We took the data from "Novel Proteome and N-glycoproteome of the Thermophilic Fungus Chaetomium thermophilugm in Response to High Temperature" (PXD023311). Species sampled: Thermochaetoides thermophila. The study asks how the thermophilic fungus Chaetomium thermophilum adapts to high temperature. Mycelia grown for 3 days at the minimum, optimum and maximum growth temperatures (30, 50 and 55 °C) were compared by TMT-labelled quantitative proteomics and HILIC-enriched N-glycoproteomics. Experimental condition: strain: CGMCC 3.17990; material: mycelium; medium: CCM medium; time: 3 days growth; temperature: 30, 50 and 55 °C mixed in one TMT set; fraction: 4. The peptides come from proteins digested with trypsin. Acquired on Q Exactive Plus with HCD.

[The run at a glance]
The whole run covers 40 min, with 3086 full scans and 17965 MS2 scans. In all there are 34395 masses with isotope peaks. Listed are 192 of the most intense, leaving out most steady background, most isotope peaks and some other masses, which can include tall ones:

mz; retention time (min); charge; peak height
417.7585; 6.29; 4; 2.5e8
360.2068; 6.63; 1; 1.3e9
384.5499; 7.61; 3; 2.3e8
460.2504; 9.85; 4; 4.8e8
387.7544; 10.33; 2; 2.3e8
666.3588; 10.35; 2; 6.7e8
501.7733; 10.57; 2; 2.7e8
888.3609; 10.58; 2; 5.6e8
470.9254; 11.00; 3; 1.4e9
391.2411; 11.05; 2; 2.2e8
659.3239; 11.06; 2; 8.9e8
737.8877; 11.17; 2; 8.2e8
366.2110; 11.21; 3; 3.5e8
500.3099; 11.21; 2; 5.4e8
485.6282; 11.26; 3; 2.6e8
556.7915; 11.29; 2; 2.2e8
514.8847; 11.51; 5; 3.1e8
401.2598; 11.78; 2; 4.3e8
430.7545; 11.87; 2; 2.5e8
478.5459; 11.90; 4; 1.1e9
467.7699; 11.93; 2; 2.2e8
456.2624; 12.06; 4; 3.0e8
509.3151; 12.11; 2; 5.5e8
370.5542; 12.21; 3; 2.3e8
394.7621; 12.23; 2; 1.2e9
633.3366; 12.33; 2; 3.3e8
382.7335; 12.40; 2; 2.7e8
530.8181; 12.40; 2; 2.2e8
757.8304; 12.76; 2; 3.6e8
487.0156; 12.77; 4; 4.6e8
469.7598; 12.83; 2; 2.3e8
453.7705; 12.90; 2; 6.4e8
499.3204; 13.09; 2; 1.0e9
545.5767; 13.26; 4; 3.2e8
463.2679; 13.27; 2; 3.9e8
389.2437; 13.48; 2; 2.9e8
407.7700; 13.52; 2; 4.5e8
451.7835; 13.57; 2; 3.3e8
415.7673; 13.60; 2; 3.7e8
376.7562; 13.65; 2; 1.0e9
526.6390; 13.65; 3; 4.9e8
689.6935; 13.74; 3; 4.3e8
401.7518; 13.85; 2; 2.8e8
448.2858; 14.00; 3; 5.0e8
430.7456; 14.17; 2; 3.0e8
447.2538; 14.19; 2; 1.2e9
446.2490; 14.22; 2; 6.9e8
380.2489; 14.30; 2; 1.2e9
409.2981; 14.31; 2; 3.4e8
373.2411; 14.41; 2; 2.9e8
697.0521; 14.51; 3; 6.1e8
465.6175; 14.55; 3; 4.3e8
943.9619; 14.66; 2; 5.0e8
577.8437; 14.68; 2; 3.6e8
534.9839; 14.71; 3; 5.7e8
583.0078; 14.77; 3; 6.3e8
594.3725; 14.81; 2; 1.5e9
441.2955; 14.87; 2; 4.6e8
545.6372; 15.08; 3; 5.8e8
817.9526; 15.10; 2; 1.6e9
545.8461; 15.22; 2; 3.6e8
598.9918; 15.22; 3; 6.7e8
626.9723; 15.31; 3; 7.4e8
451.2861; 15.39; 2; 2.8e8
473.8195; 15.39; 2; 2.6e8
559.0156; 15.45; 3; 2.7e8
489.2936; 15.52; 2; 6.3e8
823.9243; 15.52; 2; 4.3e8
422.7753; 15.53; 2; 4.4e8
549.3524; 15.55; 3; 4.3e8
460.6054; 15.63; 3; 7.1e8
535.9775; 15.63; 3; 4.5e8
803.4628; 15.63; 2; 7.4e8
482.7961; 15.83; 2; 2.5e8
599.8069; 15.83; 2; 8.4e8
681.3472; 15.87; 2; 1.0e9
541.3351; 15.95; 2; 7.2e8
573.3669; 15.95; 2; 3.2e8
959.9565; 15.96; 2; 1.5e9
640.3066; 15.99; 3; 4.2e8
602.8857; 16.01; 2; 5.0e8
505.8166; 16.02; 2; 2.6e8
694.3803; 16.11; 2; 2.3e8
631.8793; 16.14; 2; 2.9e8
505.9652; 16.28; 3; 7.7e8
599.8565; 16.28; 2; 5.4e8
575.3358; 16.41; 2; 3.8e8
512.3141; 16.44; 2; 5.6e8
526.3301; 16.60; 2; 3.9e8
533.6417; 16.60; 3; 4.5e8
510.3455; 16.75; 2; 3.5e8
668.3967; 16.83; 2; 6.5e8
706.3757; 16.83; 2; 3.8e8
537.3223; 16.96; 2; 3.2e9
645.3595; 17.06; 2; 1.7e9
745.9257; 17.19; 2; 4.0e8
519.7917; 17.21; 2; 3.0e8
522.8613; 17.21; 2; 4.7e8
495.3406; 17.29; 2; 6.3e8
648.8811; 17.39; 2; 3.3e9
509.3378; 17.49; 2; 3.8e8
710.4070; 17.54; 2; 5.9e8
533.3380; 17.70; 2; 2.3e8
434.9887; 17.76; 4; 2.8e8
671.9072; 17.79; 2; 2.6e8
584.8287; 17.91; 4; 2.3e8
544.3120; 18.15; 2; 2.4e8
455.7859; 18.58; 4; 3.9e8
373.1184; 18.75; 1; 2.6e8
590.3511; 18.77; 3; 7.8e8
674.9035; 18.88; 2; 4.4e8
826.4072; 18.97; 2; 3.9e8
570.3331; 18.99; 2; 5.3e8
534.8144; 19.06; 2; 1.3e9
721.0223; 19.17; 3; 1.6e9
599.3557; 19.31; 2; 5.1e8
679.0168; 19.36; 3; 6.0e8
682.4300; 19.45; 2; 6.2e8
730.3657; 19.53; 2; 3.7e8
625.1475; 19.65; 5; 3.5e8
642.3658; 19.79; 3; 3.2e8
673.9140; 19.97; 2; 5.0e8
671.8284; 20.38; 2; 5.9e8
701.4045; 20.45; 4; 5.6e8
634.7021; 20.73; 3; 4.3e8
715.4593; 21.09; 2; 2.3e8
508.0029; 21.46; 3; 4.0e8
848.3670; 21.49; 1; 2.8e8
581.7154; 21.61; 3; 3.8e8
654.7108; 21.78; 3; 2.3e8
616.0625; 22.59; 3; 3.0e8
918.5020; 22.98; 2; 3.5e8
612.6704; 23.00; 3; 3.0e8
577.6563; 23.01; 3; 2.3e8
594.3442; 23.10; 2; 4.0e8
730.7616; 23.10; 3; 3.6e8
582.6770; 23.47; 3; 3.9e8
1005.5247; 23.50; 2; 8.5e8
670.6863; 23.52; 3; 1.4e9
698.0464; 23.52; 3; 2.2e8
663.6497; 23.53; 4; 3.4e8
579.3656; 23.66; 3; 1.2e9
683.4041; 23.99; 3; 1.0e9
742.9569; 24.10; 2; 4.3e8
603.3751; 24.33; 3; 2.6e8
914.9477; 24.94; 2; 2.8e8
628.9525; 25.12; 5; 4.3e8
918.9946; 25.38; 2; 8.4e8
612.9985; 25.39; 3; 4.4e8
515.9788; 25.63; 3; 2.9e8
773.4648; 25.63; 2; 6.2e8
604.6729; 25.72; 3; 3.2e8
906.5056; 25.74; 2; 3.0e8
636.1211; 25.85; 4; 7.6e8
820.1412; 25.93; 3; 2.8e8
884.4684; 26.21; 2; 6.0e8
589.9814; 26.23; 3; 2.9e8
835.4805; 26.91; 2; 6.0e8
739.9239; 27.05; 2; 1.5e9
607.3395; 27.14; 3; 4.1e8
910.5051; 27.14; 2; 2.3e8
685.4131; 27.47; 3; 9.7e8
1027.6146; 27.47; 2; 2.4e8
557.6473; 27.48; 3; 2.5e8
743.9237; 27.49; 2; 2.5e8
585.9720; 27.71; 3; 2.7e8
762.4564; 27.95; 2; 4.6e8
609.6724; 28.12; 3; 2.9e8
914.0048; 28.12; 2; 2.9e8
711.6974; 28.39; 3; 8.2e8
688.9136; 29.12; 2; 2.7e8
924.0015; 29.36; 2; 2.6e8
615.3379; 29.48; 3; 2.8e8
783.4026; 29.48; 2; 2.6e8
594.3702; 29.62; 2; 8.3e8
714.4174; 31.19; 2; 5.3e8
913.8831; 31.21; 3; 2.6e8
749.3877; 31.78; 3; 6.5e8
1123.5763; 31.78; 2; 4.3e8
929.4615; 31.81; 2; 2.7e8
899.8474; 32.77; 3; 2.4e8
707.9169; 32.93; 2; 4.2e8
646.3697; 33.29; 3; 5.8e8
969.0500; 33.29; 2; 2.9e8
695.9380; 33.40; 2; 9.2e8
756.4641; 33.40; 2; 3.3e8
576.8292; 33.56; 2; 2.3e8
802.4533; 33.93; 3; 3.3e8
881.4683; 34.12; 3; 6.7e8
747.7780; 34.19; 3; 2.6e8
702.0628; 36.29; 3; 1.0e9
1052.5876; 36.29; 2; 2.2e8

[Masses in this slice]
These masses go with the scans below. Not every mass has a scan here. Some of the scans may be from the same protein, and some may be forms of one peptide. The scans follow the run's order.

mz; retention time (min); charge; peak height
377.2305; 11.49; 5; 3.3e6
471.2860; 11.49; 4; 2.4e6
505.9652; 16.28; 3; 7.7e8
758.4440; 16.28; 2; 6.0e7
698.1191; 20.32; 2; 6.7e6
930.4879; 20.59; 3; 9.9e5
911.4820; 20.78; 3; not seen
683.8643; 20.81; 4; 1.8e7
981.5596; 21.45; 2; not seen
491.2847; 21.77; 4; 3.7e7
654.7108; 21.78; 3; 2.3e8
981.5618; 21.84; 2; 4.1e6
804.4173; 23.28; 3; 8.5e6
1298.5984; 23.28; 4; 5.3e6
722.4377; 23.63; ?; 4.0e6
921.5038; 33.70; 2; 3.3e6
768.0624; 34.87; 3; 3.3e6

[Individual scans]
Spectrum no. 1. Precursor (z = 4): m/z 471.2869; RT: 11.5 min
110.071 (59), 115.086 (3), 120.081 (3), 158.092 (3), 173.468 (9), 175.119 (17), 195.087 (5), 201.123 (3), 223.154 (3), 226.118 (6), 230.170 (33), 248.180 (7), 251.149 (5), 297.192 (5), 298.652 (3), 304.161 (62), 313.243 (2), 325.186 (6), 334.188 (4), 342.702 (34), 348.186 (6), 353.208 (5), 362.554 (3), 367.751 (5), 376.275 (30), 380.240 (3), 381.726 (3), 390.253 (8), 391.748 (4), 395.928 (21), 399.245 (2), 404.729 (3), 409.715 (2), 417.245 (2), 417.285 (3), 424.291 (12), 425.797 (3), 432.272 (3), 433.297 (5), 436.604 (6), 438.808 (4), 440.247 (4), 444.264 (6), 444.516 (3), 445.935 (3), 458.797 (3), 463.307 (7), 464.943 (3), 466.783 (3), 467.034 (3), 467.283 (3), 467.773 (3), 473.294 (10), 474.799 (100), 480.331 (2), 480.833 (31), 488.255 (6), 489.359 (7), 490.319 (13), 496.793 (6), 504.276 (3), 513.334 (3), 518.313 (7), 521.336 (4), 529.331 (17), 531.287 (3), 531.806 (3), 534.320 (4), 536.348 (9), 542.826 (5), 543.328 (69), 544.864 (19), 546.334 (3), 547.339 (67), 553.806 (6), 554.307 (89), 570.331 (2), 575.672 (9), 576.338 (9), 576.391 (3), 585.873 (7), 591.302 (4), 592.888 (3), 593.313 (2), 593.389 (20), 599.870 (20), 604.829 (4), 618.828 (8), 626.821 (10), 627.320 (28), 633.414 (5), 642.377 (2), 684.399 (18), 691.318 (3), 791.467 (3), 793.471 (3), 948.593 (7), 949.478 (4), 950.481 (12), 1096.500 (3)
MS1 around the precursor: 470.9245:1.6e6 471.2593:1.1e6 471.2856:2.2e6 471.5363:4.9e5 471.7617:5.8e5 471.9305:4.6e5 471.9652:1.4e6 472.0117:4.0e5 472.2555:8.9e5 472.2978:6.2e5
Possible sequences:
- (+229.16)-K(+229.16)FVDHLHGNK(+229.16) (99%)
Interpreted peaks: 110.071 [imm(H)]; 120.081 [imm(F)]; 195.087 [int. HG]; 223.154 [int. HL-CO]; 230.170 [intact tag]; 251.149 [int. HL]; 334.188 [y4-NH3^2+]; 342.702 [y4^2+]; 362.554 [b5^3+]; 367.751 [b2^2+]; 376.275 [y1]; 399.245 [y5^2+]; 417.285 [b3^2+]; 445.935 [b7^3+]; 464.943 [b8^3+]; 466.783 [p-H2O^4+]; 467.034 [p-NH3^4+]; 467.283 [p-NH3^4+ isotope]; 467.773 [y6^2+]; 473.294 [y2-NH3]; 474.799 [b4^2+]; 490.319 [y2]; 529.331 [y3-H2O]; 534.320 [b5-H2O^2+]; 543.328 [b5^2+]; 547.339 [y3]; 599.870 [b6^2+]; 684.399 [y4]; 948.593 [b4]

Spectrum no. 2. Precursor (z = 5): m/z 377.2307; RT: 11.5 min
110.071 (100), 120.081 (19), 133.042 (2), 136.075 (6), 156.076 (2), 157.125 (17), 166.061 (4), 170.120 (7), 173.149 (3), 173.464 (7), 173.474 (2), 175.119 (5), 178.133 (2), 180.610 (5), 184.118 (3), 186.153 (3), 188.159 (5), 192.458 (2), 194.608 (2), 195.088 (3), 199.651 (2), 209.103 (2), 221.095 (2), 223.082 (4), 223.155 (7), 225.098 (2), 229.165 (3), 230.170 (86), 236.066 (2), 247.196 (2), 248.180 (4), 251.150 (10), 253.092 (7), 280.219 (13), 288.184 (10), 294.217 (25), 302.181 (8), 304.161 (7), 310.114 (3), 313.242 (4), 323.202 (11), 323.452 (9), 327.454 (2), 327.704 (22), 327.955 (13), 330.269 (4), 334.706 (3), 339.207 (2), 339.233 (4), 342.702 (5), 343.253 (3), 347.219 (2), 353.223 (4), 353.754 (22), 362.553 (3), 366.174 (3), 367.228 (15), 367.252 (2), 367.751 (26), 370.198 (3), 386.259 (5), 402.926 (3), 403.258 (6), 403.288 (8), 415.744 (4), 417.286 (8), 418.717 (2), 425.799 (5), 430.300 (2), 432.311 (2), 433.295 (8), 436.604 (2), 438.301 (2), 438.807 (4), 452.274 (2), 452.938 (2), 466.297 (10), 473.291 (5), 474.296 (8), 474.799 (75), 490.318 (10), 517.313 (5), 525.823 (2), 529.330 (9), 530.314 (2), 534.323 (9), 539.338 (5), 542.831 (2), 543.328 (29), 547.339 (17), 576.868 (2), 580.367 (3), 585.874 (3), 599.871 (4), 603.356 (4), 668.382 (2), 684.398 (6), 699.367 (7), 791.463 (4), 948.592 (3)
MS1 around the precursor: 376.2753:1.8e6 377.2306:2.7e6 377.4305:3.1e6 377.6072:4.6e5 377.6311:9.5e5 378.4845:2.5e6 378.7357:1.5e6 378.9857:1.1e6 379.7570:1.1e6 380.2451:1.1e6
Same neutral mass as scan 1, at another charge and at about the same time. The peaks in common include that scan's b4^2+, b5^2+, b5^3+, b6^2+, y2, y3, y4 and y4^2+.
Possible sequences:
- (+229.16)-K(+229.16)FVDHLHGNK(+229.16) (99%)
Interpreted peaks: 110.071 [imm(H)]; 120.081 [imm(F)]; 195.088 [int. HG]; 223.155 [int. HL-CO]; 225.098 [int. DH-CO]; 230.170 [intact tag]; 251.150 [int. HL]; 253.092 [int. DH]; 294.217 [b1^2+]; 342.702 [y4^2+]; 362.553 [b5^3+]; 366.174 [int. DHL]; 367.751 [b2^2+]; 417.286 [b3^2+]; 473.291 [y2-NH3]; 474.799 [b4^2+]; 490.318 [y2]; 529.330 [y3-H2O]; 530.314 [y3-NH3]; 534.323 [b5-H2O^2+]; 543.328 [b5^2+]; 547.339 [y3]; 599.871 [b6^2+]; 684.398 [y4]; 948.592 [b4]

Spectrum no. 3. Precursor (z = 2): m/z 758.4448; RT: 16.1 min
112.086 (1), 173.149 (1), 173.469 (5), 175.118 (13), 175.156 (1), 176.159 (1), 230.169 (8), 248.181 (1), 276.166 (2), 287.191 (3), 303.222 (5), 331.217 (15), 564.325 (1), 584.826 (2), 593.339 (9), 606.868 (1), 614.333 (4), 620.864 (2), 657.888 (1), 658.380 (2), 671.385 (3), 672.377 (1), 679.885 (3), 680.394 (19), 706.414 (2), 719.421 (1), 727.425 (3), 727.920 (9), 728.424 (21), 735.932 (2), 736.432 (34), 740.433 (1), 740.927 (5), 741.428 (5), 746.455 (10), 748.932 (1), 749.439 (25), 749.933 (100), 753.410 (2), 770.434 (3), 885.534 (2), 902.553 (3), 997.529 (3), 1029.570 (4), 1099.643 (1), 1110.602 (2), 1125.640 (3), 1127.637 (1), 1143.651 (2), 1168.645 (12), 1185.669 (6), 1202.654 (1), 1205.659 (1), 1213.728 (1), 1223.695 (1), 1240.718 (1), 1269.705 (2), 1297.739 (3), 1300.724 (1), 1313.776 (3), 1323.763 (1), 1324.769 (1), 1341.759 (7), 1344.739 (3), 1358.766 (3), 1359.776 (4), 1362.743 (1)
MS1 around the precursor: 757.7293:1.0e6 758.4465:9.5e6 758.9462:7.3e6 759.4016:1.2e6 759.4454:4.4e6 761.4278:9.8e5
Possible sequences:
- (+229.16)-TPGERPFIITR (99%)
Interpreted peaks: 112.086 [imm(R-NH3)]; 175.118 [y1]; 230.169 [intact tag]; 276.166 [y2]; 303.222 [a1]; 331.217 [b1]; 564.325 [b8^2+]; 584.826 [y10-NH3^2+]; 593.339 [y10^2+]; 614.333 [b4]; 620.864 [b9^2+]; 671.385 [b10^2+]; 746.455 [y6]; 749.439 [p-H2O^2+]; 749.933 [p-NH3^2+]; 753.410 [b5-NH3]; 770.434 [b5]; 885.534 [y7-NH3]; 902.553 [y7]; 997.529 [b7-NH3]; 1099.643 [a8]; 1110.602 [b8-NH3]; 1127.637 [b8]; 1168.645 [y10-NH3]; 1185.669 [y10]; 1223.695 [b9-NH3]; 1240.718 [b9]; 1313.776 [a10]; 1323.763 [b10-H2O]; 1324.769 [b10-H2O isotope]; 1341.759 [b10]

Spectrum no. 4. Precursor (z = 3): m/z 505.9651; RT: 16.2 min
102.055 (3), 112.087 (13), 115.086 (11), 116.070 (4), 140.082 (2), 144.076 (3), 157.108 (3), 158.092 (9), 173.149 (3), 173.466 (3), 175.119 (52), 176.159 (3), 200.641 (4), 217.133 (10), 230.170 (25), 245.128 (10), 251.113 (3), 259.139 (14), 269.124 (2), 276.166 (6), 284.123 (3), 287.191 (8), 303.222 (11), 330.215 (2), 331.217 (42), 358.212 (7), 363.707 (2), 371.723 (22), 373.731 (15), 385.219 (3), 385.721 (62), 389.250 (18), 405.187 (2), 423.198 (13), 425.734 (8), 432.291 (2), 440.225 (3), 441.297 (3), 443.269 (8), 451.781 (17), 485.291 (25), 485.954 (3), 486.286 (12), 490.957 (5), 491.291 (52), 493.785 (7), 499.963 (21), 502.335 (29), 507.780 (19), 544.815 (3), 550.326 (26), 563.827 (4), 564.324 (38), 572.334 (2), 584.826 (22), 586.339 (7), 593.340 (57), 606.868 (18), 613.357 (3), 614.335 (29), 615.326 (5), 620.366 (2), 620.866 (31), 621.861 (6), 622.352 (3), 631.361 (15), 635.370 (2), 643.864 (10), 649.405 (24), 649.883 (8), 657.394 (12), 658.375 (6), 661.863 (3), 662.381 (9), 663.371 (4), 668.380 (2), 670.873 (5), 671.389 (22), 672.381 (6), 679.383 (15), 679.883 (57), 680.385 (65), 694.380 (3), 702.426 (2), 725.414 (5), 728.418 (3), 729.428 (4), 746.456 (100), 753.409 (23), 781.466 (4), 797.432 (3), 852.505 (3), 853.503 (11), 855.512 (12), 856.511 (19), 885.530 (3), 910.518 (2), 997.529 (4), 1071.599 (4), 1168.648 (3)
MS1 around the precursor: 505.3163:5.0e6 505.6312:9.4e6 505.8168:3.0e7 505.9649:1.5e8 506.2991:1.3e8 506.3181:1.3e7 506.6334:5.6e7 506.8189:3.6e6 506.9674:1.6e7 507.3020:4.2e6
Same neutral mass as scan 3, in a different charge state and at about the same time. Shared peaks include scan 3's b4, b8^2+, b9^2+, b10^2+, y1, y2, y6 and y10^2+.
Possible sequences:
- (+229.16)-TPGERPFIITR (99%)
Interpreted peaks: 102.055 [imm(E)]; 112.087 [imm(R-NH3)]; 157.108 [y1-H2O]; 158.092 [y1-NH3]; 175.119 [y1]; 217.133 [int. PF-CO]; 230.170 [intact tag]; 245.128 [int. PF]; 259.139 [y2-NH3]; 276.166 [y2]; 284.123 [int. PGE]; 303.222 [a1]; 331.217 [b1]; 358.212 [int. PFI]; 373.731 [y6^2+]; 385.721 [b5^2+]; 389.250 [y3]; 425.734 [b6-NH3^2+]; 440.225 [int. PGER]; 443.269 [y7-NH3^2+]; 451.781 [y7^2+]; 485.291 [b3]; 499.963 [p-H2O^3+]; 502.335 [y4]; 507.780 [b7^2+]; 544.815 [y9^2+]; 564.324 [b8^2+]; 584.826 [y10-NH3^2+]; 586.339 [a4]; 593.340 [y10^2+]; 614.335 [b4]; 620.866 [b9^2+]; 649.405 [y5]; 662.381 [b10-H2O^2+]; 671.389 [b10^2+]; 729.428 [y6-NH3]; 746.456 [y6]; 753.409 [b5-NH3]; 885.530 [y7-NH3]; 997.529 [b7-NH3]; 1071.599 [y9-NH3]; 1168.648 [y10-NH3]

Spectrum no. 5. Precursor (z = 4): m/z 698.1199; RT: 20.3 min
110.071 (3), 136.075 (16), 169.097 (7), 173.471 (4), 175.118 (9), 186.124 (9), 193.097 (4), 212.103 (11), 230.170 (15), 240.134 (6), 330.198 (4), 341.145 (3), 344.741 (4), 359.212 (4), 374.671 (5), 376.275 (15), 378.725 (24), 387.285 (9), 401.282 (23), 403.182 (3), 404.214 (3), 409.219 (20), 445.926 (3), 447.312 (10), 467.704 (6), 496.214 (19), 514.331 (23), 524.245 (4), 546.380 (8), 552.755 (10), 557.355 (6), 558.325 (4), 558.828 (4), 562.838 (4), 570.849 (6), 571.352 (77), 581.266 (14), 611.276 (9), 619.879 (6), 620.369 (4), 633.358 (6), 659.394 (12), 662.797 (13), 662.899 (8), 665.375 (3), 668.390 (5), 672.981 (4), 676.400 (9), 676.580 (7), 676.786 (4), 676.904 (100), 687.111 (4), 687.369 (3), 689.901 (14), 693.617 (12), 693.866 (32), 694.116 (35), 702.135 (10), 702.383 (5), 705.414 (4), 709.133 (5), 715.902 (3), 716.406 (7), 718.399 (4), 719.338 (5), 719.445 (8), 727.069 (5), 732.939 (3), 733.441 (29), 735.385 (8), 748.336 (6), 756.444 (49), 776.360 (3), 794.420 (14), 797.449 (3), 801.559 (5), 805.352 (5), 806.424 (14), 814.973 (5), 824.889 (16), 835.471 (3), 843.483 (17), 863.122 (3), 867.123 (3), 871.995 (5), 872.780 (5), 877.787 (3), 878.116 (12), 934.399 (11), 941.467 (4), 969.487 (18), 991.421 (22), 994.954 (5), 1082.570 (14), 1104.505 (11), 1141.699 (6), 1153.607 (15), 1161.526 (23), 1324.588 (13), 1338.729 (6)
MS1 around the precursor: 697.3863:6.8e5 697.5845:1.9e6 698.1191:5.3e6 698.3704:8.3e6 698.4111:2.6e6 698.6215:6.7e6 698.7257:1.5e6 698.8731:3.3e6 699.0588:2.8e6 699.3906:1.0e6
Possible sequences:
- (+229.16)-TK(+229.16)LPENPNLYGLGEH(+57.02)SDSFR (45%)
- (+229.16)-TK(+229.16)LPENPNLYGLGE(+57.02)HSDSFR (30%)
Interpreted peaks for the first candidate: 110.071 [imm(H)]; 136.075 [imm(Y)]; 175.118 [y1]; 212.103 [int. NP]; 230.170 [intact tag]; 341.145 [int. PEN]; 344.741 [b2^2+]; 401.282 [b3^2+]; 403.182 [y6^2+]; 409.219 [y3]; 467.704 [y7^2+]; 496.214 [y8^2+]; 514.331 [b5^2+]; 524.245 [y4]; 552.755 [y9^2+]; 562.838 [b6-NH3^2+]; 571.352 [b6^2+]; 581.266 [y10^2+]; 611.276 [y5]; 619.879 [b7^2+]; 662.797 [y11^2+]; 668.390 [b8-NH3^2+]; 676.904 [b8^2+]; 693.617 [p-H2O^4+]; 693.866 [p-NH3^4+]; 694.116 [p-NH3^4+ isotope]; 719.338 [y12^2+]; 727.069 [b15^3+]; 733.441 [b9^2+]; 776.360 [y13^2+]; 794.420 [b17^3+]; 801.559 [b3]; 805.352 [y6]; 814.973 [b10^2+]; 824.889 [y14^2+]; 843.483 [b11^2+]; 934.399 [y7]; 991.421 [y8]; 994.954 [y17^2+]; 1104.505 [y9]; 1141.699 [b6]; 1161.526 [y10]; 1324.588 [y11]

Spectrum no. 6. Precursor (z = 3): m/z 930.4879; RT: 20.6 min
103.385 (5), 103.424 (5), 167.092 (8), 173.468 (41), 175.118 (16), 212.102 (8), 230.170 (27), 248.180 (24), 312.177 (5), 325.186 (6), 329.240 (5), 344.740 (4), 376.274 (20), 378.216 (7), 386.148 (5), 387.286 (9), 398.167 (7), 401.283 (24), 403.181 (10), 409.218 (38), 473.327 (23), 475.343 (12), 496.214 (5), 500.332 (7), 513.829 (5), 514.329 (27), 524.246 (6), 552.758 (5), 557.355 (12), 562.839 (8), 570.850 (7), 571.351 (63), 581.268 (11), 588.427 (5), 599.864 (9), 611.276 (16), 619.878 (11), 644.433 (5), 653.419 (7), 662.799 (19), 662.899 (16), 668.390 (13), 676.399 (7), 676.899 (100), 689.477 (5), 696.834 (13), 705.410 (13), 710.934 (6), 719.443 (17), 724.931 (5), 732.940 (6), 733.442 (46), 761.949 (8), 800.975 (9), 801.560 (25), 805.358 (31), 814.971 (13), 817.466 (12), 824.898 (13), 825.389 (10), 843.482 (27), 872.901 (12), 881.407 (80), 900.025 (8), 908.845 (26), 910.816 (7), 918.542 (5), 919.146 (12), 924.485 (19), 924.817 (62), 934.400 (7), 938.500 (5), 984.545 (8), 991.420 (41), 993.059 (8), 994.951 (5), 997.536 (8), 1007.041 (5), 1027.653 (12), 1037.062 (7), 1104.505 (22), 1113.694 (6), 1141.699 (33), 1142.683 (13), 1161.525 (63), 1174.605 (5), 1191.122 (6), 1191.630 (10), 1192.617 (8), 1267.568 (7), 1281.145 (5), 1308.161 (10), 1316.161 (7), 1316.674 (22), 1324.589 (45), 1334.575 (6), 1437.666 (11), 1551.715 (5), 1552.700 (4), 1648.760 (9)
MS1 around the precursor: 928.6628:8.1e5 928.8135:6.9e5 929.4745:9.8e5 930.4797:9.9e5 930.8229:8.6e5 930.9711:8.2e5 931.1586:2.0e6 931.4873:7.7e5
Possible sequences:
- (+229.16)-TK(+229.16)LPENPNLYGLGEH(+57.02)SDSFR (90%)
Interpreted peaks: 175.118 [y1]; 212.102 [int. NP]; 230.170 [intact tag]; 325.186 [int. PNL]; 344.740 [b2^2+]; 401.283 [b3^2+]; 403.181 [y6^2+]; 409.218 [y3]; 496.214 [y8^2+]; 514.329 [b5^2+]; 524.246 [y4]; 552.758 [y9^2+]; 562.839 [b6-NH3^2+]; 571.351 [b6^2+]; 581.268 [y10^2+]; 611.276 [y5]; 619.878 [b7^2+]; 662.799 [y11^2+]; 668.390 [b8-NH3^2+]; 676.899 [b8^2+]; 724.931 [b9-NH3^2+]; 733.442 [b9^2+]; 801.560 [b3]; 805.358 [y6]; 814.971 [b10^2+]; 843.482 [b11^2+]; 872.901 [y15-H2O^2+]; 900.025 [b12^2+]; 924.485 [p-H2O^3+]; 924.817 [p-NH3^3+]; 934.400 [y7]; 984.545 [b14-NH3^2+]; 991.420 [y8]; 993.059 [b14^2+]; 994.951 [y17^2+]; 1027.653 [b5]; 1104.505 [y9]; 1113.694 [a6]; 1141.699 [b6]; 1161.525 [y10]; 1191.122 [b17^2+]; 1191.630 [b17^2+ isotope]; 1324.589 [y11]; 1437.666 [y12]; 1551.715 [y13]; 1648.760 [y14]

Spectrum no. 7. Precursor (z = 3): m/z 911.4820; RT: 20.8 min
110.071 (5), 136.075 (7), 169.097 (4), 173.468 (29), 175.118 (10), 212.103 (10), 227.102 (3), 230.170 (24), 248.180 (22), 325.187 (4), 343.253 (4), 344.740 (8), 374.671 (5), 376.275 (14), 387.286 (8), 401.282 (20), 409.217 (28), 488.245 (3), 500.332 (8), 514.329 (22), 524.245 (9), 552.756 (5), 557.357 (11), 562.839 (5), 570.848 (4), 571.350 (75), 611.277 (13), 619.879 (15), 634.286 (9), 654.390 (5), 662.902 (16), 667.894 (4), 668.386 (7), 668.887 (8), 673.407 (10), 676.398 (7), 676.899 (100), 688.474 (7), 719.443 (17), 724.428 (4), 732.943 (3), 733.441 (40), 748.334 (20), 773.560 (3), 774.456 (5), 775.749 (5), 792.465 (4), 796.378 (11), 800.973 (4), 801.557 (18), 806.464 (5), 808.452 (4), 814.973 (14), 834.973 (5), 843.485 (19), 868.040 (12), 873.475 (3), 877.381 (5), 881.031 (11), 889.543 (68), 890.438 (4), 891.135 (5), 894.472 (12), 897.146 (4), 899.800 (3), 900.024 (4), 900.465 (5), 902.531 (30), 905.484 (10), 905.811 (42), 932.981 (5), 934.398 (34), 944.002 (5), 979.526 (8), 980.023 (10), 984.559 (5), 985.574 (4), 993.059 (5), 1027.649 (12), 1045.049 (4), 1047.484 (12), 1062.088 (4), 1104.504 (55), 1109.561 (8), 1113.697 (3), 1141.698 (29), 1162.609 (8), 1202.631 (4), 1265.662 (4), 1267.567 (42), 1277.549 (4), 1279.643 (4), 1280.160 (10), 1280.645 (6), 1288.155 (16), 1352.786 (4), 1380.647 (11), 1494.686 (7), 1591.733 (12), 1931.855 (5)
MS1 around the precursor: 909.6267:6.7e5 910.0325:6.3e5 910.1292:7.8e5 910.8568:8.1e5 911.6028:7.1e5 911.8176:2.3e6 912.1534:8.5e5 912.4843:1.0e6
Relative to scan 6, this peptide measures about 57.02 Da lighter. Recurring here: that scan's b10^2+, b11^2+, b12^2+, b14^2+, y1, y3, y4 and y5. Shifted by that mass, divided by the ion's charge: scan 6's b17^2+ to 1162.609, y6 to 748.334, y6^2+ to 374.671, y7 to 877.381, y8 to 934.398.
Possible sequences:
- (+229.16)-TK(+229.16)LPENPNLYGLGEHSDSFR (99%)
Interpreted peaks: 110.071 [imm(H)]; 136.075 [imm(Y)]; 175.118 [y1]; 212.103 [int. NP]; 227.102 [int. PE]; 230.170 [intact tag]; 325.187 [int. PNL]; 344.740 [b2^2+]; 374.671 [y6^2+]; 401.282 [b3^2+]; 409.217 [y3]; 488.245 [int. PNLY]; 514.329 [b5^2+]; 524.245 [y4]; 552.756 [y10^2+]; 562.839 [b6-NH3^2+]; 571.350 [b6^2+]; 611.277 [y5]; 619.879 [b7^2+]; 634.286 [y11^2+]; 667.894 [b8-H2O^2+]; 668.386 [b8-NH3^2+]; 668.887 [b8-NH3^2+ isotope]; 676.899 [b8^2+]; 688.474 [b2]; 724.428 [b9-H2O^2+]; 733.441 [b9^2+]; 748.334 [y6]; 773.560 [a3]; 796.378 [y14^2+]; 801.557 [b3]; 806.464 [b10-NH3^2+]; 814.973 [b10^2+]; 834.973 [b11-NH3^2+]; 843.485 [b11^2+]; 877.381 [y7]; 900.024 [b12^2+]; 905.484 [p-H2O^3+]; 905.811 [p-NH3^3+]; 934.398 [y8]; 993.059 [b14^2+]; 1027.649 [b5]; 1047.484 [y9]; 1104.504 [y10]; 1113.697 [a6]; 1141.698 [b6]; 1162.609 [b17^2+]; 1267.567 [y11]; 1352.786 [b8]; 1380.647 [y12]; 1494.686 [y13]; 1591.733 [y14]

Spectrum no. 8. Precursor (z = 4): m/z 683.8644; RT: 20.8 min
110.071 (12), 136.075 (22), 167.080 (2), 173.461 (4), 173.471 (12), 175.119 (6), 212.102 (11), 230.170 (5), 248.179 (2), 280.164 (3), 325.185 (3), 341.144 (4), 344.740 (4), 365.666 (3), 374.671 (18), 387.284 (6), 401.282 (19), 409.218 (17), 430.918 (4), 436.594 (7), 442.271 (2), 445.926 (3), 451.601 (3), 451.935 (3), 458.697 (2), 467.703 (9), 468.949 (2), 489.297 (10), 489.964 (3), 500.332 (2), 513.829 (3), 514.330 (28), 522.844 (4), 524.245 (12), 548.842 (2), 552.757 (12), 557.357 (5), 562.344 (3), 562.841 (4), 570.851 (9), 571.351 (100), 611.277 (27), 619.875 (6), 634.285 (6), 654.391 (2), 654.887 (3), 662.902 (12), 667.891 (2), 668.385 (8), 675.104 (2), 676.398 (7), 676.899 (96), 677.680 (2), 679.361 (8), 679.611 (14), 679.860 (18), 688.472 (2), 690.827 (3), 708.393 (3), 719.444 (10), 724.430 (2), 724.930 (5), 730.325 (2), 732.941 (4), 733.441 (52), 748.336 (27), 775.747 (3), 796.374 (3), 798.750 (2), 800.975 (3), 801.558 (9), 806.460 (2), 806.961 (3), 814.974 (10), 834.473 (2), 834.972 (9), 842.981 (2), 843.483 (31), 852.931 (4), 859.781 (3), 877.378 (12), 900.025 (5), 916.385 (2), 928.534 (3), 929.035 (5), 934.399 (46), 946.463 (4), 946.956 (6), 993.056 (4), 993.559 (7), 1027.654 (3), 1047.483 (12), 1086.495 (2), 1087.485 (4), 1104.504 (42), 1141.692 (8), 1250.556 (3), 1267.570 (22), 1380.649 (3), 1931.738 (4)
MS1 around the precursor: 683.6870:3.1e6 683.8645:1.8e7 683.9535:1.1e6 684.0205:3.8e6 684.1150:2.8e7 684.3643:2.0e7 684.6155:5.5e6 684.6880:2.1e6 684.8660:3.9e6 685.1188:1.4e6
The same neutral mass as scan 7, at another charge and at about the same time. Shared peaks include scan 7's y8, y9, y10, y10^2+, y11, y11^2+, y12 and y14^2+.
Possible sequences:
- (+229.16)-TK(+229.16)LPENPNLYGLGEHSDSFR (99%)
Interpreted peaks: 110.071 [imm(H)]; 136.075 [imm(Y)]; 175.119 [y1]; 212.102 [int. NP]; 230.170 [intact tag]; 325.185 [int. PNL]; 341.144 [int. PEN]; 344.740 [b2^2+]; 365.666 [y6-H2O^2+]; 374.671 [y6^2+]; 401.282 [b3^2+]; 409.218 [y3]; 458.697 [y8-H2O^2+]; 467.703 [y8^2+]; 514.330 [b5^2+]; 524.245 [y4]; 552.757 [y10^2+]; 562.344 [b6-H2O^2+]; 562.841 [b6-NH3^2+]; 571.351 [b6^2+]; 611.277 [y5]; 619.875 [b7^2+]; 634.285 [y11^2+]; 667.891 [b8-H2O^2+]; 668.385 [b8-NH3^2+]; 676.899 [b8^2+]; 679.361 [p-H2O^4+]; 679.611 [p-NH3^4+]; 679.860 [p-NH3^4+ isotope]; 688.472 [b2]; 690.827 [y12^2+]; 724.430 [b9-H2O^2+]; 724.930 [b9-NH3^2+]; 730.325 [y6-H2O]; 733.441 [b9^2+]; 748.336 [y6]; 796.374 [y14^2+]; 801.558 [b3]; 806.460 [b10-NH3^2+]; 806.961 [b10-NH3^2+ isotope]; 814.974 [b10^2+]; 834.473 [b11-H2O^2+]; 834.972 [b11-NH3^2+]; 843.483 [b11^2+]; 877.378 [y7]; 900.025 [b12^2+]; 916.385 [y8-H2O]; 928.534 [b13^2+]; 929.035 [b13^2+ isotope]; 934.399 [y8]; 993.056 [b14^2+]; 993.559 [b14^2+ isotope]; 1027.654 [b5]; 1047.483 [y9]; 1086.495 [y10-H2O]; 1087.485 [y10-NH3]; 1104.504 [y10]; 1141.692 [b6]; 1267.570 [y11]; 1380.649 [y12]

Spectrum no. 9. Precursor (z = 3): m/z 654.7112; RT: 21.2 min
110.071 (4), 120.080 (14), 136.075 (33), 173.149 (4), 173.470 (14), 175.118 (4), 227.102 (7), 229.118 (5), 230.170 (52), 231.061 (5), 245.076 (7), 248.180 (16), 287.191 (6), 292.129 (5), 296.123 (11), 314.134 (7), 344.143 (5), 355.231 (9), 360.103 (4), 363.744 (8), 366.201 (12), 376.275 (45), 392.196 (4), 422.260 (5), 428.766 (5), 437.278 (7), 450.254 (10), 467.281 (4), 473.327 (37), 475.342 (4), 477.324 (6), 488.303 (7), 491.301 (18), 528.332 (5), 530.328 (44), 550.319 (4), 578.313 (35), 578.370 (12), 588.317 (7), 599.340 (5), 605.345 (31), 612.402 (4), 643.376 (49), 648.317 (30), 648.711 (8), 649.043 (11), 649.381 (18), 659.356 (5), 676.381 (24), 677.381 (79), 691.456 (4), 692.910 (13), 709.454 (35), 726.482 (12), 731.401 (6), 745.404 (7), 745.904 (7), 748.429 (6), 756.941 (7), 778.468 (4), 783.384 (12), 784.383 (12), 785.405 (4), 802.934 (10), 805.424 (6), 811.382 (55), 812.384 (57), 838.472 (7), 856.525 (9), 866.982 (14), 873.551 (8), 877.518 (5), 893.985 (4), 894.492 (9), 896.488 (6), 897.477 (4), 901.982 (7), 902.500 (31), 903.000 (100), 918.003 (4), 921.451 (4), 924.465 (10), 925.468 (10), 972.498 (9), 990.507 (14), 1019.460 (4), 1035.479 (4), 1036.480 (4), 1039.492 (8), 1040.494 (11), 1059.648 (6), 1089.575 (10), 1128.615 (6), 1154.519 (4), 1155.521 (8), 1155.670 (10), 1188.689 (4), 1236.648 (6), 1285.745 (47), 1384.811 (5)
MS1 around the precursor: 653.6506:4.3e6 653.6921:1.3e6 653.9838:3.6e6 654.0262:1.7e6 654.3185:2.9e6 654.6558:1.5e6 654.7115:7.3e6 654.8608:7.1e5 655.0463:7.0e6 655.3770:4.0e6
Possible sequences:
- (+229.16)-GYQVPESVFPRPK(+229.16) (99%)
Interpreted peaks: 120.080 [imm(F)]; 136.075 [imm(Y)]; 227.102 [int. PE]; 230.170 [intact tag]; 287.191 [b1]; 292.129 [int. YQ]; 296.123 [int. PES-H2O]; 314.134 [int. PES]; 355.231 [y4-NH3^2+]; 363.744 [y4^2+]; 376.275 [y1]; 422.260 [a2]; 428.766 [y5-NH3^2+]; 437.278 [y5^2+]; 450.254 [b2]; 473.327 [y2]; 530.328 [y7^2+]; 550.319 [a3]; 578.313 [b3]; 612.402 [y3-NH3]; 643.376 [y9^2+]; 648.711 [p-H2O^3+]; 649.043 [p-H2O^3+ isotope]; 649.381 [a4]; 677.381 [b4]; 692.910 [y10^2+]; 709.454 [y4-NH3]; 726.482 [y4]; 745.404 [b11^2+]; 745.904 [b11^2+ isotope]; 748.429 [y11-NH3^2+]; 756.941 [y11^2+]; 838.472 [y12^2+]; 856.525 [y5-NH3]; 873.551 [y5]; 972.498 [b7-H2O]; 990.507 [b7]; 1059.648 [y7]; 1089.575 [b8]; 1188.689 [y8]; 1236.648 [b9]; 1285.745 [y9]; 1384.811 [y10]

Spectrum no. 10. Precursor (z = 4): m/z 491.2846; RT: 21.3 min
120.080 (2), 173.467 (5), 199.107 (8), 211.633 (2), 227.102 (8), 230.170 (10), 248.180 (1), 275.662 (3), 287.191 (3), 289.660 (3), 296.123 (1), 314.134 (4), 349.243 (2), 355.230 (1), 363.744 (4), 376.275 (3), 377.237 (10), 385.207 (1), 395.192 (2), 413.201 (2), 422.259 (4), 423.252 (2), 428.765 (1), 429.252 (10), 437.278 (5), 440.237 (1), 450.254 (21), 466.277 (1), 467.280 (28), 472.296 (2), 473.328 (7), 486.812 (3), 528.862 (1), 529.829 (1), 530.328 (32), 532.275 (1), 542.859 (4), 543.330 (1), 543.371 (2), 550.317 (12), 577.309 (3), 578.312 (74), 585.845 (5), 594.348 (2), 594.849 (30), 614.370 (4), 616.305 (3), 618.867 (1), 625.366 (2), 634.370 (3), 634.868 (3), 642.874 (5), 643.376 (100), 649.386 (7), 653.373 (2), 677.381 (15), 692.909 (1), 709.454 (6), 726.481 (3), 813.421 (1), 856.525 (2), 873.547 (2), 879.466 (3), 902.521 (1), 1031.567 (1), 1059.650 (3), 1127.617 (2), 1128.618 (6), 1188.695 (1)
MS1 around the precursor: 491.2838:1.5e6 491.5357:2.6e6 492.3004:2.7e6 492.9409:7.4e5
Same neutral mass as scan 9, at another charge and at about the same time. Shared peaks include scan 9's y4^2+, y5, y5^2+, y7, y7^2+, y8, y9^2+ and y10^2+.
Possible sequences:
- (+229.16)-GYQVPESVFPRPK(+229.16) (99%)
Interpreted peaks: 120.080 [imm(F)]; 199.107 [int. PE-CO]; 227.102 [int. PE]; 230.170 [intact tag]; 287.191 [b1]; 296.123 [int. PES-H2O]; 314.134 [int. PES]; 355.230 [y4-NH3^2+]; 363.744 [y4^2+]; 376.275 [y1]; 413.201 [int. VPES]; 422.259 [a2]; 428.765 [y5-NH3^2+]; 429.252 [y9^3+]; 437.278 [y5^2+]; 450.254 [b2]; 473.328 [y2]; 486.812 [y6^2+]; 530.328 [y7^2+]; 550.317 [a3]; 578.312 [b3]; 585.845 [y8-H2O^2+]; 594.849 [y8^2+]; 634.370 [y9-H2O^2+]; 634.868 [y9-NH3^2+]; 643.376 [y9^2+]; 649.386 [a4]; 677.381 [b4]; 692.909 [y10^2+]; 709.454 [y4-NH3]; 726.481 [y4]; 856.525 [y5-NH3]; 873.547 [y5]; 1059.650 [y7]; 1188.695 [y8]

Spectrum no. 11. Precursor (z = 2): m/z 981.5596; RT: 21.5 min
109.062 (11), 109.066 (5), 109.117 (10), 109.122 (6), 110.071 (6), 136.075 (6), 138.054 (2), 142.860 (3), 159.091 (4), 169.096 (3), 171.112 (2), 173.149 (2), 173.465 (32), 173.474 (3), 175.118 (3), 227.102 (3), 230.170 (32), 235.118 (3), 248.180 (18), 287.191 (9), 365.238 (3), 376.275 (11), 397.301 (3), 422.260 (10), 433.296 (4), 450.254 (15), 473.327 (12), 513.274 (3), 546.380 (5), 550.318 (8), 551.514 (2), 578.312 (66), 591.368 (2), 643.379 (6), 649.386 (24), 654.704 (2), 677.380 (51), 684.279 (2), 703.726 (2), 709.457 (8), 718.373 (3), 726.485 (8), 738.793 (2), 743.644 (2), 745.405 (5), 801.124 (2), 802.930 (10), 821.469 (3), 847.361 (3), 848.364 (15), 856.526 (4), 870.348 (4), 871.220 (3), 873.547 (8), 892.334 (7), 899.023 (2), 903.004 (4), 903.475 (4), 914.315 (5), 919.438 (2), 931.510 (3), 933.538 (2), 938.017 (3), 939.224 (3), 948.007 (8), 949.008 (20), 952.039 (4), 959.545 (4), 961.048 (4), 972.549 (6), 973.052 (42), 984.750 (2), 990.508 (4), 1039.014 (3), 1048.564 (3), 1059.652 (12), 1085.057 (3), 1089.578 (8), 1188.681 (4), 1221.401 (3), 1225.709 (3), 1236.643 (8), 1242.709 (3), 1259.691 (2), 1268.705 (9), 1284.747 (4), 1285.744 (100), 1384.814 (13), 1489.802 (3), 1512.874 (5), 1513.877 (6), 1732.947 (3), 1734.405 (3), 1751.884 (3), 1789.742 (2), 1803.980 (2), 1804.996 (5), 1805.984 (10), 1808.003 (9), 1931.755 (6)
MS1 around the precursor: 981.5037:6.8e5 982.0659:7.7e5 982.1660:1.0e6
The same neutral mass as scan 10, at another charge and at about the same time. Shared peaks include that scan's b4, y1, y2, y4, y5, y7, y8 and y9^2+.
Possible sequences:
- (+229.16)-GYQVPESVFPRPK(+229.16) (99%)
Interpreted peaks: 136.075 [imm(Y)]; 227.102 [int. PE]; 230.170 [intact tag]; 287.191 [b1]; 376.275 [y1]; 422.260 [a2]; 450.254 [b2]; 473.327 [y2]; 550.318 [a3]; 578.312 [b3]; 643.379 [y9^2+]; 649.386 [a4]; 677.380 [b4]; 709.457 [y4-NH3]; 726.485 [y4]; 745.405 [b11^2+]; 856.526 [y5-NH3]; 873.547 [y5]; 903.475 [b6]; 972.549 [p-H2O^2+]; 973.052 [p-NH3^2+]; 990.508 [b7]; 1059.652 [y7]; 1089.578 [b8]; 1188.681 [y8]; 1236.643 [b9]; 1285.744 [y9]; 1384.814 [y10]; 1489.802 [b11]; 1512.874 [y11]; 1513.877 [y11 isotope]

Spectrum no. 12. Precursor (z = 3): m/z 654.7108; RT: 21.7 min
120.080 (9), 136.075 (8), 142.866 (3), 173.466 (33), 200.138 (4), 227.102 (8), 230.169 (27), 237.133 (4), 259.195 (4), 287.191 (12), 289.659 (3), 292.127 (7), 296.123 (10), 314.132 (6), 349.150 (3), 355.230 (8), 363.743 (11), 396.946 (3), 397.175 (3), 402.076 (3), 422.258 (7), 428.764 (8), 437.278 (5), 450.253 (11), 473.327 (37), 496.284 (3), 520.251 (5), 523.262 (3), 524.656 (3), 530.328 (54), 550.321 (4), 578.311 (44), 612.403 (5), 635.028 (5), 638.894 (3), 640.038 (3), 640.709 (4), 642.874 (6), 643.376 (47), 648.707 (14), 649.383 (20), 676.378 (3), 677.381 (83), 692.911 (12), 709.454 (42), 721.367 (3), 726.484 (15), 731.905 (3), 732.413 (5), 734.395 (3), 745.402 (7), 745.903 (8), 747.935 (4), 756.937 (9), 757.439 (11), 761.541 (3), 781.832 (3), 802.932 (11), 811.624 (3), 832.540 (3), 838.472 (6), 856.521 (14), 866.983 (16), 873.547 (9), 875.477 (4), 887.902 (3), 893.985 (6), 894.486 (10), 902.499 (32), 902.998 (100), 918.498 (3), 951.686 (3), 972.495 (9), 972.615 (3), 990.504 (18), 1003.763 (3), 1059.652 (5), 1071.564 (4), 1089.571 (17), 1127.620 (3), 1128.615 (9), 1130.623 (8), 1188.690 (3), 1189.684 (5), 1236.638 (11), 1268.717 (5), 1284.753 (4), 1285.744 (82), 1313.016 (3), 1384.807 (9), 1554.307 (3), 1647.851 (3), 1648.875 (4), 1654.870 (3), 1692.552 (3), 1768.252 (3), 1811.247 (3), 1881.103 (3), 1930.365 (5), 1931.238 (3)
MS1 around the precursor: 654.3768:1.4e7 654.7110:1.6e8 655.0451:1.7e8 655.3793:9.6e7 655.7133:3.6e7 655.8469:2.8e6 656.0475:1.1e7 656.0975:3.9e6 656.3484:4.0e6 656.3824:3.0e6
The same precursor as scan 9. Shared peaks include that scan's y7^2+, y8, y9, y9^2+, y10, y10^2+, y11^2+ and y12^2+.
Possible sequences:
- (+229.16)-GYQVPESVFPRPK(+229.16) (99%)
Interpreted peaks: 120.080 [imm(F)]; 136.075 [imm(Y)]; 227.102 [int. PE]; 230.169 [intact tag]; 259.195 [a1]; 287.191 [b1]; 292.127 [int. YQ]; 296.123 [int. PES-H2O]; 314.132 [int. PES]; 355.230 [y4-NH3^2+]; 363.743 [y4^2+]; 422.258 [a2]; 428.764 [y5-NH3^2+]; 437.278 [y5^2+]; 450.253 [b2]; 473.327 [y2]; 530.328 [y7^2+]; 550.321 [a3]; 578.311 [b3]; 612.403 [y3-NH3]; 643.376 [y9^2+]; 648.707 [p-H2O^3+]; 649.383 [a4]; 677.381 [b4]; 692.911 [y10^2+]; 709.454 [y4-NH3]; 726.484 [y4]; 745.402 [b11^2+]; 745.903 [b11^2+ isotope]; 747.935 [y11-H2O^2+]; 756.937 [y11^2+]; 757.439 [y11^2+ isotope]; 838.472 [y12^2+]; 856.521 [y5-NH3]; 873.547 [y5]; 972.495 [b7-H2O]; 972.615 [y6]; 990.504 [b7]; 1059.652 [y7]; 1071.564 [b8-H2O]; 1089.571 [b8]; 1188.690 [y8]; 1189.684 [y8 isotope]; 1236.638 [b9]; 1268.717 [y9-NH3]; 1285.744 [y9]; 1384.807 [y10]

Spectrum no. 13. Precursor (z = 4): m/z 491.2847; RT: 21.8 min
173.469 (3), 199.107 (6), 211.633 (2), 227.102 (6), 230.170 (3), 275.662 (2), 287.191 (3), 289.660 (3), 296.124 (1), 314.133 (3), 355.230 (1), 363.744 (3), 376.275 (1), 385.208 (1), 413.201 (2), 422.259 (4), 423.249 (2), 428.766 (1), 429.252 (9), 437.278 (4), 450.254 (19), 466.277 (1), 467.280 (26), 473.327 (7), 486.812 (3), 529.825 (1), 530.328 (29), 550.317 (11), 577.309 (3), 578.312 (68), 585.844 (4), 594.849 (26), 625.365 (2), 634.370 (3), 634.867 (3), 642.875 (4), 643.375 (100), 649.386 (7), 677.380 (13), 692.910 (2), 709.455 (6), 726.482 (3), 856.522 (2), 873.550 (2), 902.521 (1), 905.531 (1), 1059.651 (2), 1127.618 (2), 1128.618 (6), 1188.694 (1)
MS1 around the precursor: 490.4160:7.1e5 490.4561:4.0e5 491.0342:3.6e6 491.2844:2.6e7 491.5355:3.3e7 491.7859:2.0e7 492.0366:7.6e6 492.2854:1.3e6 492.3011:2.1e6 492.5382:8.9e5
The same precursor as scan 10. Recurring here: scan 10's y6^2+, y7, y7^2+, y8, y8^2+, y9^2+, y9^3+ and y10^2+.
Possible sequences:
- (+229.16)-GYQVPESVFPRPK(+229.16) (99%)
Interpreted peaks: 199.107 [int. PE-CO]; 227.102 [int. PE]; 230.170 [intact tag]; 287.191 [b1]; 296.124 [int. PES-H2O]; 314.133 [int. PES]; 355.230 [y4-NH3^2+]; 363.744 [y4^2+]; 376.275 [y1]; 413.201 [int. VPES]; 422.259 [a2]; 428.766 [y5-NH3^2+]; 429.252 [y9^3+]; 437.278 [y5^2+]; 450.254 [b2]; 473.327 [y2]; 486.812 [y6^2+]; 530.328 [y7^2+]; 550.317 [a3]; 578.312 [b3]; 585.844 [y8-H2O^2+]; 594.849 [y8^2+]; 634.370 [y9-H2O^2+]; 634.867 [y9-NH3^2+]; 643.375 [y9^2+]; 649.386 [a4]; 677.380 [b4]; 692.910 [y10^2+]; 709.455 [y4-NH3]; 726.482 [y4]; 856.522 [y5-NH3]; 873.550 [y5]; 1059.651 [y7]; 1188.694 [y8]

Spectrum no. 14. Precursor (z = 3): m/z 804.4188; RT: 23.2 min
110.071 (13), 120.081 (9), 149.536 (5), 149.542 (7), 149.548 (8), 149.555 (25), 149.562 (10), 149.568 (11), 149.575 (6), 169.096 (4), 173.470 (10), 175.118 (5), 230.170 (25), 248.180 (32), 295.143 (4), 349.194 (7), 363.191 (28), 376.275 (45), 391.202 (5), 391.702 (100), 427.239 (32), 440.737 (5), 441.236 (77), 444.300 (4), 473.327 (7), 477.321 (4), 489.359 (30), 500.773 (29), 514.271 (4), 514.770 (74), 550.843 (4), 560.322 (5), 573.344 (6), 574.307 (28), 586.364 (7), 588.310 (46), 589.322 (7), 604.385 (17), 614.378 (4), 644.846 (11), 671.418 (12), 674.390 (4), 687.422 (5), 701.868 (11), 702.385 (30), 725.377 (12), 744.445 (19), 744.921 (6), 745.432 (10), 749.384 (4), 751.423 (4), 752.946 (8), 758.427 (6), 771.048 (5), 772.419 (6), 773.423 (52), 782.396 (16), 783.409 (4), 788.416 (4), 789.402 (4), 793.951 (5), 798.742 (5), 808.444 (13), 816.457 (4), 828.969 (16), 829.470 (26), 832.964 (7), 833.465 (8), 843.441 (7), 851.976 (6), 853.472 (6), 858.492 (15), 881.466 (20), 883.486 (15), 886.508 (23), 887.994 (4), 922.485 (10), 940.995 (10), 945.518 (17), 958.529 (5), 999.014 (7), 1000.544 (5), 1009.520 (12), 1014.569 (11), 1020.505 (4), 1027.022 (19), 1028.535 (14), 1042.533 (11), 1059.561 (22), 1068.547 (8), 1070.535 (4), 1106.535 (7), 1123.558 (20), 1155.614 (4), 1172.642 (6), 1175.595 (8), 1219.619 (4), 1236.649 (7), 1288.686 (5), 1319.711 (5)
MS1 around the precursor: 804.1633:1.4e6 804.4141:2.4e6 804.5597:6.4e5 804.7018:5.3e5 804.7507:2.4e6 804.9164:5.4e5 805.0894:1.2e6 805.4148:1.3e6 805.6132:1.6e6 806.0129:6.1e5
Possible sequences:
- (+229.16)-ETGAHGVFFLNSNGM(+15.99)DIK(+229.16) (99%)
Interpreted peaks: 110.071 [imm(H)]; 120.081 [imm(F)]; 230.170 [intact tag]; 295.143 [int. FF]; 363.191 [b5^2+]; 376.275 [y1]; 391.702 [b6^2+]; 441.236 [b7^2+]; 489.359 [y2]; 514.770 [b8^2+]; 604.385 [y3]; 644.846 [b10^2+]; 687.422 [y4-CH4SO]; 701.868 [b11^2+]; 725.377 [b5]; 744.445 [y5-CH4SO]; 751.423 [y4]; 782.396 [b6]; 798.742 [p-NH3^3+]; 808.444 [y5]; 853.472 [a7]; 858.492 [y6-CH4SO]; 881.466 [b7]; 922.485 [y6]; 945.518 [y7-CH4SO]; 1000.544 [a8]; 1009.520 [y7]; 1027.022 [y17^2+]; 1028.535 [b8]; 1059.561 [y8-CH4SO]; 1106.535 [y8-NH3]; 1123.558 [y8]; 1172.642 [y9-CH4SO]; 1175.595 [b9]; 1219.619 [y9-NH3]; 1236.649 [y9]; 1288.686 [b10]; 1319.711 [y10-CH4SO]

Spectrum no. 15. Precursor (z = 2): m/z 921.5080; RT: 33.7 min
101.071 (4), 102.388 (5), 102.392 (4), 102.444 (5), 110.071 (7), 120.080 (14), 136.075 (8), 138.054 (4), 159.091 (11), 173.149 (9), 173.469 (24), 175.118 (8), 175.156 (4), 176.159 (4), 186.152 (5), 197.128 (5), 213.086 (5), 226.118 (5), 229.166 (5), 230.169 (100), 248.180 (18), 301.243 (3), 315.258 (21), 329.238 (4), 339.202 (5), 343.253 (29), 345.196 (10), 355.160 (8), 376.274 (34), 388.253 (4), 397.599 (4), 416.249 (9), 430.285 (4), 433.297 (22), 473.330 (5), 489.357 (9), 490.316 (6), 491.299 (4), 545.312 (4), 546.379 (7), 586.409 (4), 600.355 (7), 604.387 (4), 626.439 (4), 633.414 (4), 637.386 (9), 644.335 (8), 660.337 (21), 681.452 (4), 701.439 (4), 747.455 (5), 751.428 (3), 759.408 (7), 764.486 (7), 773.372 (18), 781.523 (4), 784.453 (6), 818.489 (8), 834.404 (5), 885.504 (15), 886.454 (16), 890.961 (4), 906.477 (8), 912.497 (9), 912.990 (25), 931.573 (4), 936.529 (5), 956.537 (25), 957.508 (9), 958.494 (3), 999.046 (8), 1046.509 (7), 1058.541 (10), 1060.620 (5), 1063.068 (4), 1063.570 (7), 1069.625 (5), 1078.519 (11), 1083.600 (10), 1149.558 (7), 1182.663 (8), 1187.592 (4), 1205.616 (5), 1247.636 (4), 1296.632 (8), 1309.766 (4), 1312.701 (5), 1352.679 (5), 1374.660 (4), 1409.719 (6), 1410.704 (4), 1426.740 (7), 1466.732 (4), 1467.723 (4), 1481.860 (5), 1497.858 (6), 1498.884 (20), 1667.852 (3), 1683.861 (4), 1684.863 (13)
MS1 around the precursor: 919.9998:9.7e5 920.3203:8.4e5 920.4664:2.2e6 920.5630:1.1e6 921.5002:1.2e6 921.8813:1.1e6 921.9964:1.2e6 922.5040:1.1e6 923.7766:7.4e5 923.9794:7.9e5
Possible sequences:
- (+229.16)-WNNEIATFFNK(+229.16) (90%)
Interpreted peaks: 120.080 [imm(F)]; 159.091 [imm(W)]; 230.169 [intact tag]; 376.274 [y1]; 388.253 [a1]; 416.249 [b1]; 490.316 [y2]; 637.386 [y3]; 644.335 [b3]; 773.372 [b4]; 784.453 [y4]; 885.504 [y5]; 886.454 [b5]; 912.497 [p-H2O^2+]; 912.990 [p-NH3^2+]; 956.537 [y6]; 957.508 [b6]; 1058.541 [b7]; 1069.625 [y7]; 1187.592 [b8-H2O]; 1205.616 [b8]; 1312.701 [y9]; 1352.679 [b9]; 1409.719 [y10-NH3]; 1426.740 [y10]; 1466.732 [b10]

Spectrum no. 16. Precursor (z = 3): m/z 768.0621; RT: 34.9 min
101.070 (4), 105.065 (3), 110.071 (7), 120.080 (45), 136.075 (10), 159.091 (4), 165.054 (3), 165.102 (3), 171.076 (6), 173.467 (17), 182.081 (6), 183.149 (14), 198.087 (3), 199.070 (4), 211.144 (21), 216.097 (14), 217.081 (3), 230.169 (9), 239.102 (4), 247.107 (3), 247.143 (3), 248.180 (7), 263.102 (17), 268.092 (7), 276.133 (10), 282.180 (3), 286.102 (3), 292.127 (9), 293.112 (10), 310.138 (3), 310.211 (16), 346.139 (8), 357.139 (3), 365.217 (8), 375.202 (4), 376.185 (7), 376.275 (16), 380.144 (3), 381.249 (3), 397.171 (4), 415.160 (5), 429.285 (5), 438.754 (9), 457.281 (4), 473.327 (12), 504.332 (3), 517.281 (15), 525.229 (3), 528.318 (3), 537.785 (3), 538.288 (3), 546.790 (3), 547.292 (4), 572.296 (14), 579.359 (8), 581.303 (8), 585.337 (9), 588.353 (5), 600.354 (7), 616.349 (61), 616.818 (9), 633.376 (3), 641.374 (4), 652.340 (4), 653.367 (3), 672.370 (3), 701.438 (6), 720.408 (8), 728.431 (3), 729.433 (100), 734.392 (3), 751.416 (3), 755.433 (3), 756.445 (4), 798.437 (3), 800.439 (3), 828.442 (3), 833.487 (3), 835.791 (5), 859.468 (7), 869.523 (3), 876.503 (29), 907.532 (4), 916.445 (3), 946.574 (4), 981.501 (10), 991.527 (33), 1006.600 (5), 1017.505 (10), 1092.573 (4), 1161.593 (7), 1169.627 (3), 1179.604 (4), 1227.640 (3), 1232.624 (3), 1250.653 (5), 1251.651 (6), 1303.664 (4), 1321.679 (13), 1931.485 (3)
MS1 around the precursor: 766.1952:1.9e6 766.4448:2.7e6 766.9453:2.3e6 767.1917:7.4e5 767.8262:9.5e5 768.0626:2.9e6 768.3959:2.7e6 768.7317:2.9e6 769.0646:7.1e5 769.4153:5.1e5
Possible sequences:
- (+229.16)-TGEVLFDTSAAPLVFQSQY (99%)
Interpreted peaks: 101.070 [imm(Q)]; 120.080 [imm(F)]; 136.075 [imm(Y)]; 182.081 [y1]; 183.149 [int. PL-CO]; 198.087 [int. QS-H2O]; 199.070 [int. DT-H2O]; 211.144 [int. PL]; 216.097 [int. QS]; 217.081 [int. DT]; 230.169 [intact tag]; 247.143 [int. VF]; 263.102 [int. FD]; 276.133 [int. FQ]; 282.180 [int. APL]; 292.127 [y2-H2O]; 293.112 [y2-NH3]; 310.138 [y2]; 310.211 [int. PLV]; 375.202 [int. VFQ]; 376.185 [int. LFD]; 380.144 [y3-NH3]; 381.249 [int. APLV]; 397.171 [y3]; 457.281 [int. PLVF]; 517.281 [b3]; 525.229 [y4]; 585.337 [int. PLVFQ]; 588.353 [a4]; 616.349 [b4]; 672.370 [int. PLVFQS]; 701.438 [a5]; 729.433 [b5]; 876.503 [b6]; 981.501 [y8]; 991.527 [b7]; 1092.573 [b8]; 1161.593 [b9-H2O]; 1179.604 [b9]; 1232.624 [b10-H2O]; 1250.653 [b10]; 1251.651 [b10 isotope]; 1303.664 [b11-H2O]; 1321.679 [b11]

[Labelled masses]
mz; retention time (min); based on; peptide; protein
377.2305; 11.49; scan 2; (+229.16)-K(+229.16)FVDHLHGNK(+229.16); Probable alpha/beta-glucosidase agdC (G0SD45)
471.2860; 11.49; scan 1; (+229.16)-K(+229.16)FVDHLHGNK(+229.16); Probable alpha/beta-glucosidase agdC (G0SD45)
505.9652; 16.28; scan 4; (+229.16)-TPGERPFIITR; Probable alpha/beta-glucosidase agdC (G0SD45)
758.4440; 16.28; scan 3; (+229.16)-TPGERPFIITR; Probable alpha/beta-glucosidase agdC (G0SD45)
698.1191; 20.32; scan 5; (+229.16)-TK(+229.16)LPENPNLYGLGEH(+57.02)SDSFR (only a guess); Probable alpha/beta-glucosidase agdC (G0SD45), if the peptide is right
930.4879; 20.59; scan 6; (+229.16)-TK(+229.16)LPENPNLYGLGEH(+57.02)SDSFR; Probable alpha/beta-glucosidase agdC (G0SD45)
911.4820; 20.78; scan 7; (+229.16)-TK(+229.16)LPENPNLYGLGEHSDSFR; Probable alpha/beta-glucosidase agdC (G0SD45)
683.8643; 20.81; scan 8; (+229.16)-TK(+229.16)LPENPNLYGLGEHSDSFR; Probable alpha/beta-glucosidase agdC (G0SD45)
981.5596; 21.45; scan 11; (+229.16)-GYQVPESVFPRPK(+229.16); Probable alpha/beta-glucosidase agdC (G0SD45)
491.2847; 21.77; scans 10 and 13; (+229.16)-GYQVPESVFPRPK(+229.16); Probable alpha/beta-glucosidase agdC (G0SD45)
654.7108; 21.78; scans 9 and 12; (+229.16)-GYQVPESVFPRPK(+229.16); Probable alpha/beta-glucosidase agdC (G0SD45)
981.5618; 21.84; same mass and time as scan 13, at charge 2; (+229.16)-GYQVPESVFPRPK(+229.16); Probable alpha/beta-glucosidase agdC (G0SD45)
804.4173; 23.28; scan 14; (+229.16)-ETGAHGVFFLNSNGM(+15.99)DIK(+229.16); Probable alpha/beta-glucosidase agdC (G0SD45)
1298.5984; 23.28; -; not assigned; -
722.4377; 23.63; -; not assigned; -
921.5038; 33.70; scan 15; (+229.16)-WNNEIATFFNK(+229.16); Probable alpha/beta-glucosidase agdC (G0SD45)
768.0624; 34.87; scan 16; (+229.16)-TGEVLFDTSAAPLVFQSQY; Probable alpha/beta-glucosidase agdC (G0SD45)

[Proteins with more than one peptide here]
- Scans 1, 2, 3, 4, 6, 7, 8, 9, 10, 11, 12, 13, 14, 15 and 16: 7 peptides of Probable alpha/beta-glucosidase agdC (CTHT_0050770, G0SD45, Chaetomium thermophilum). These scans cover residues 99-111, 140-158, 163-182, 218-235, 345-354, 414-424 and 594-604 of its 926 residues. Scan 5 may belong here too.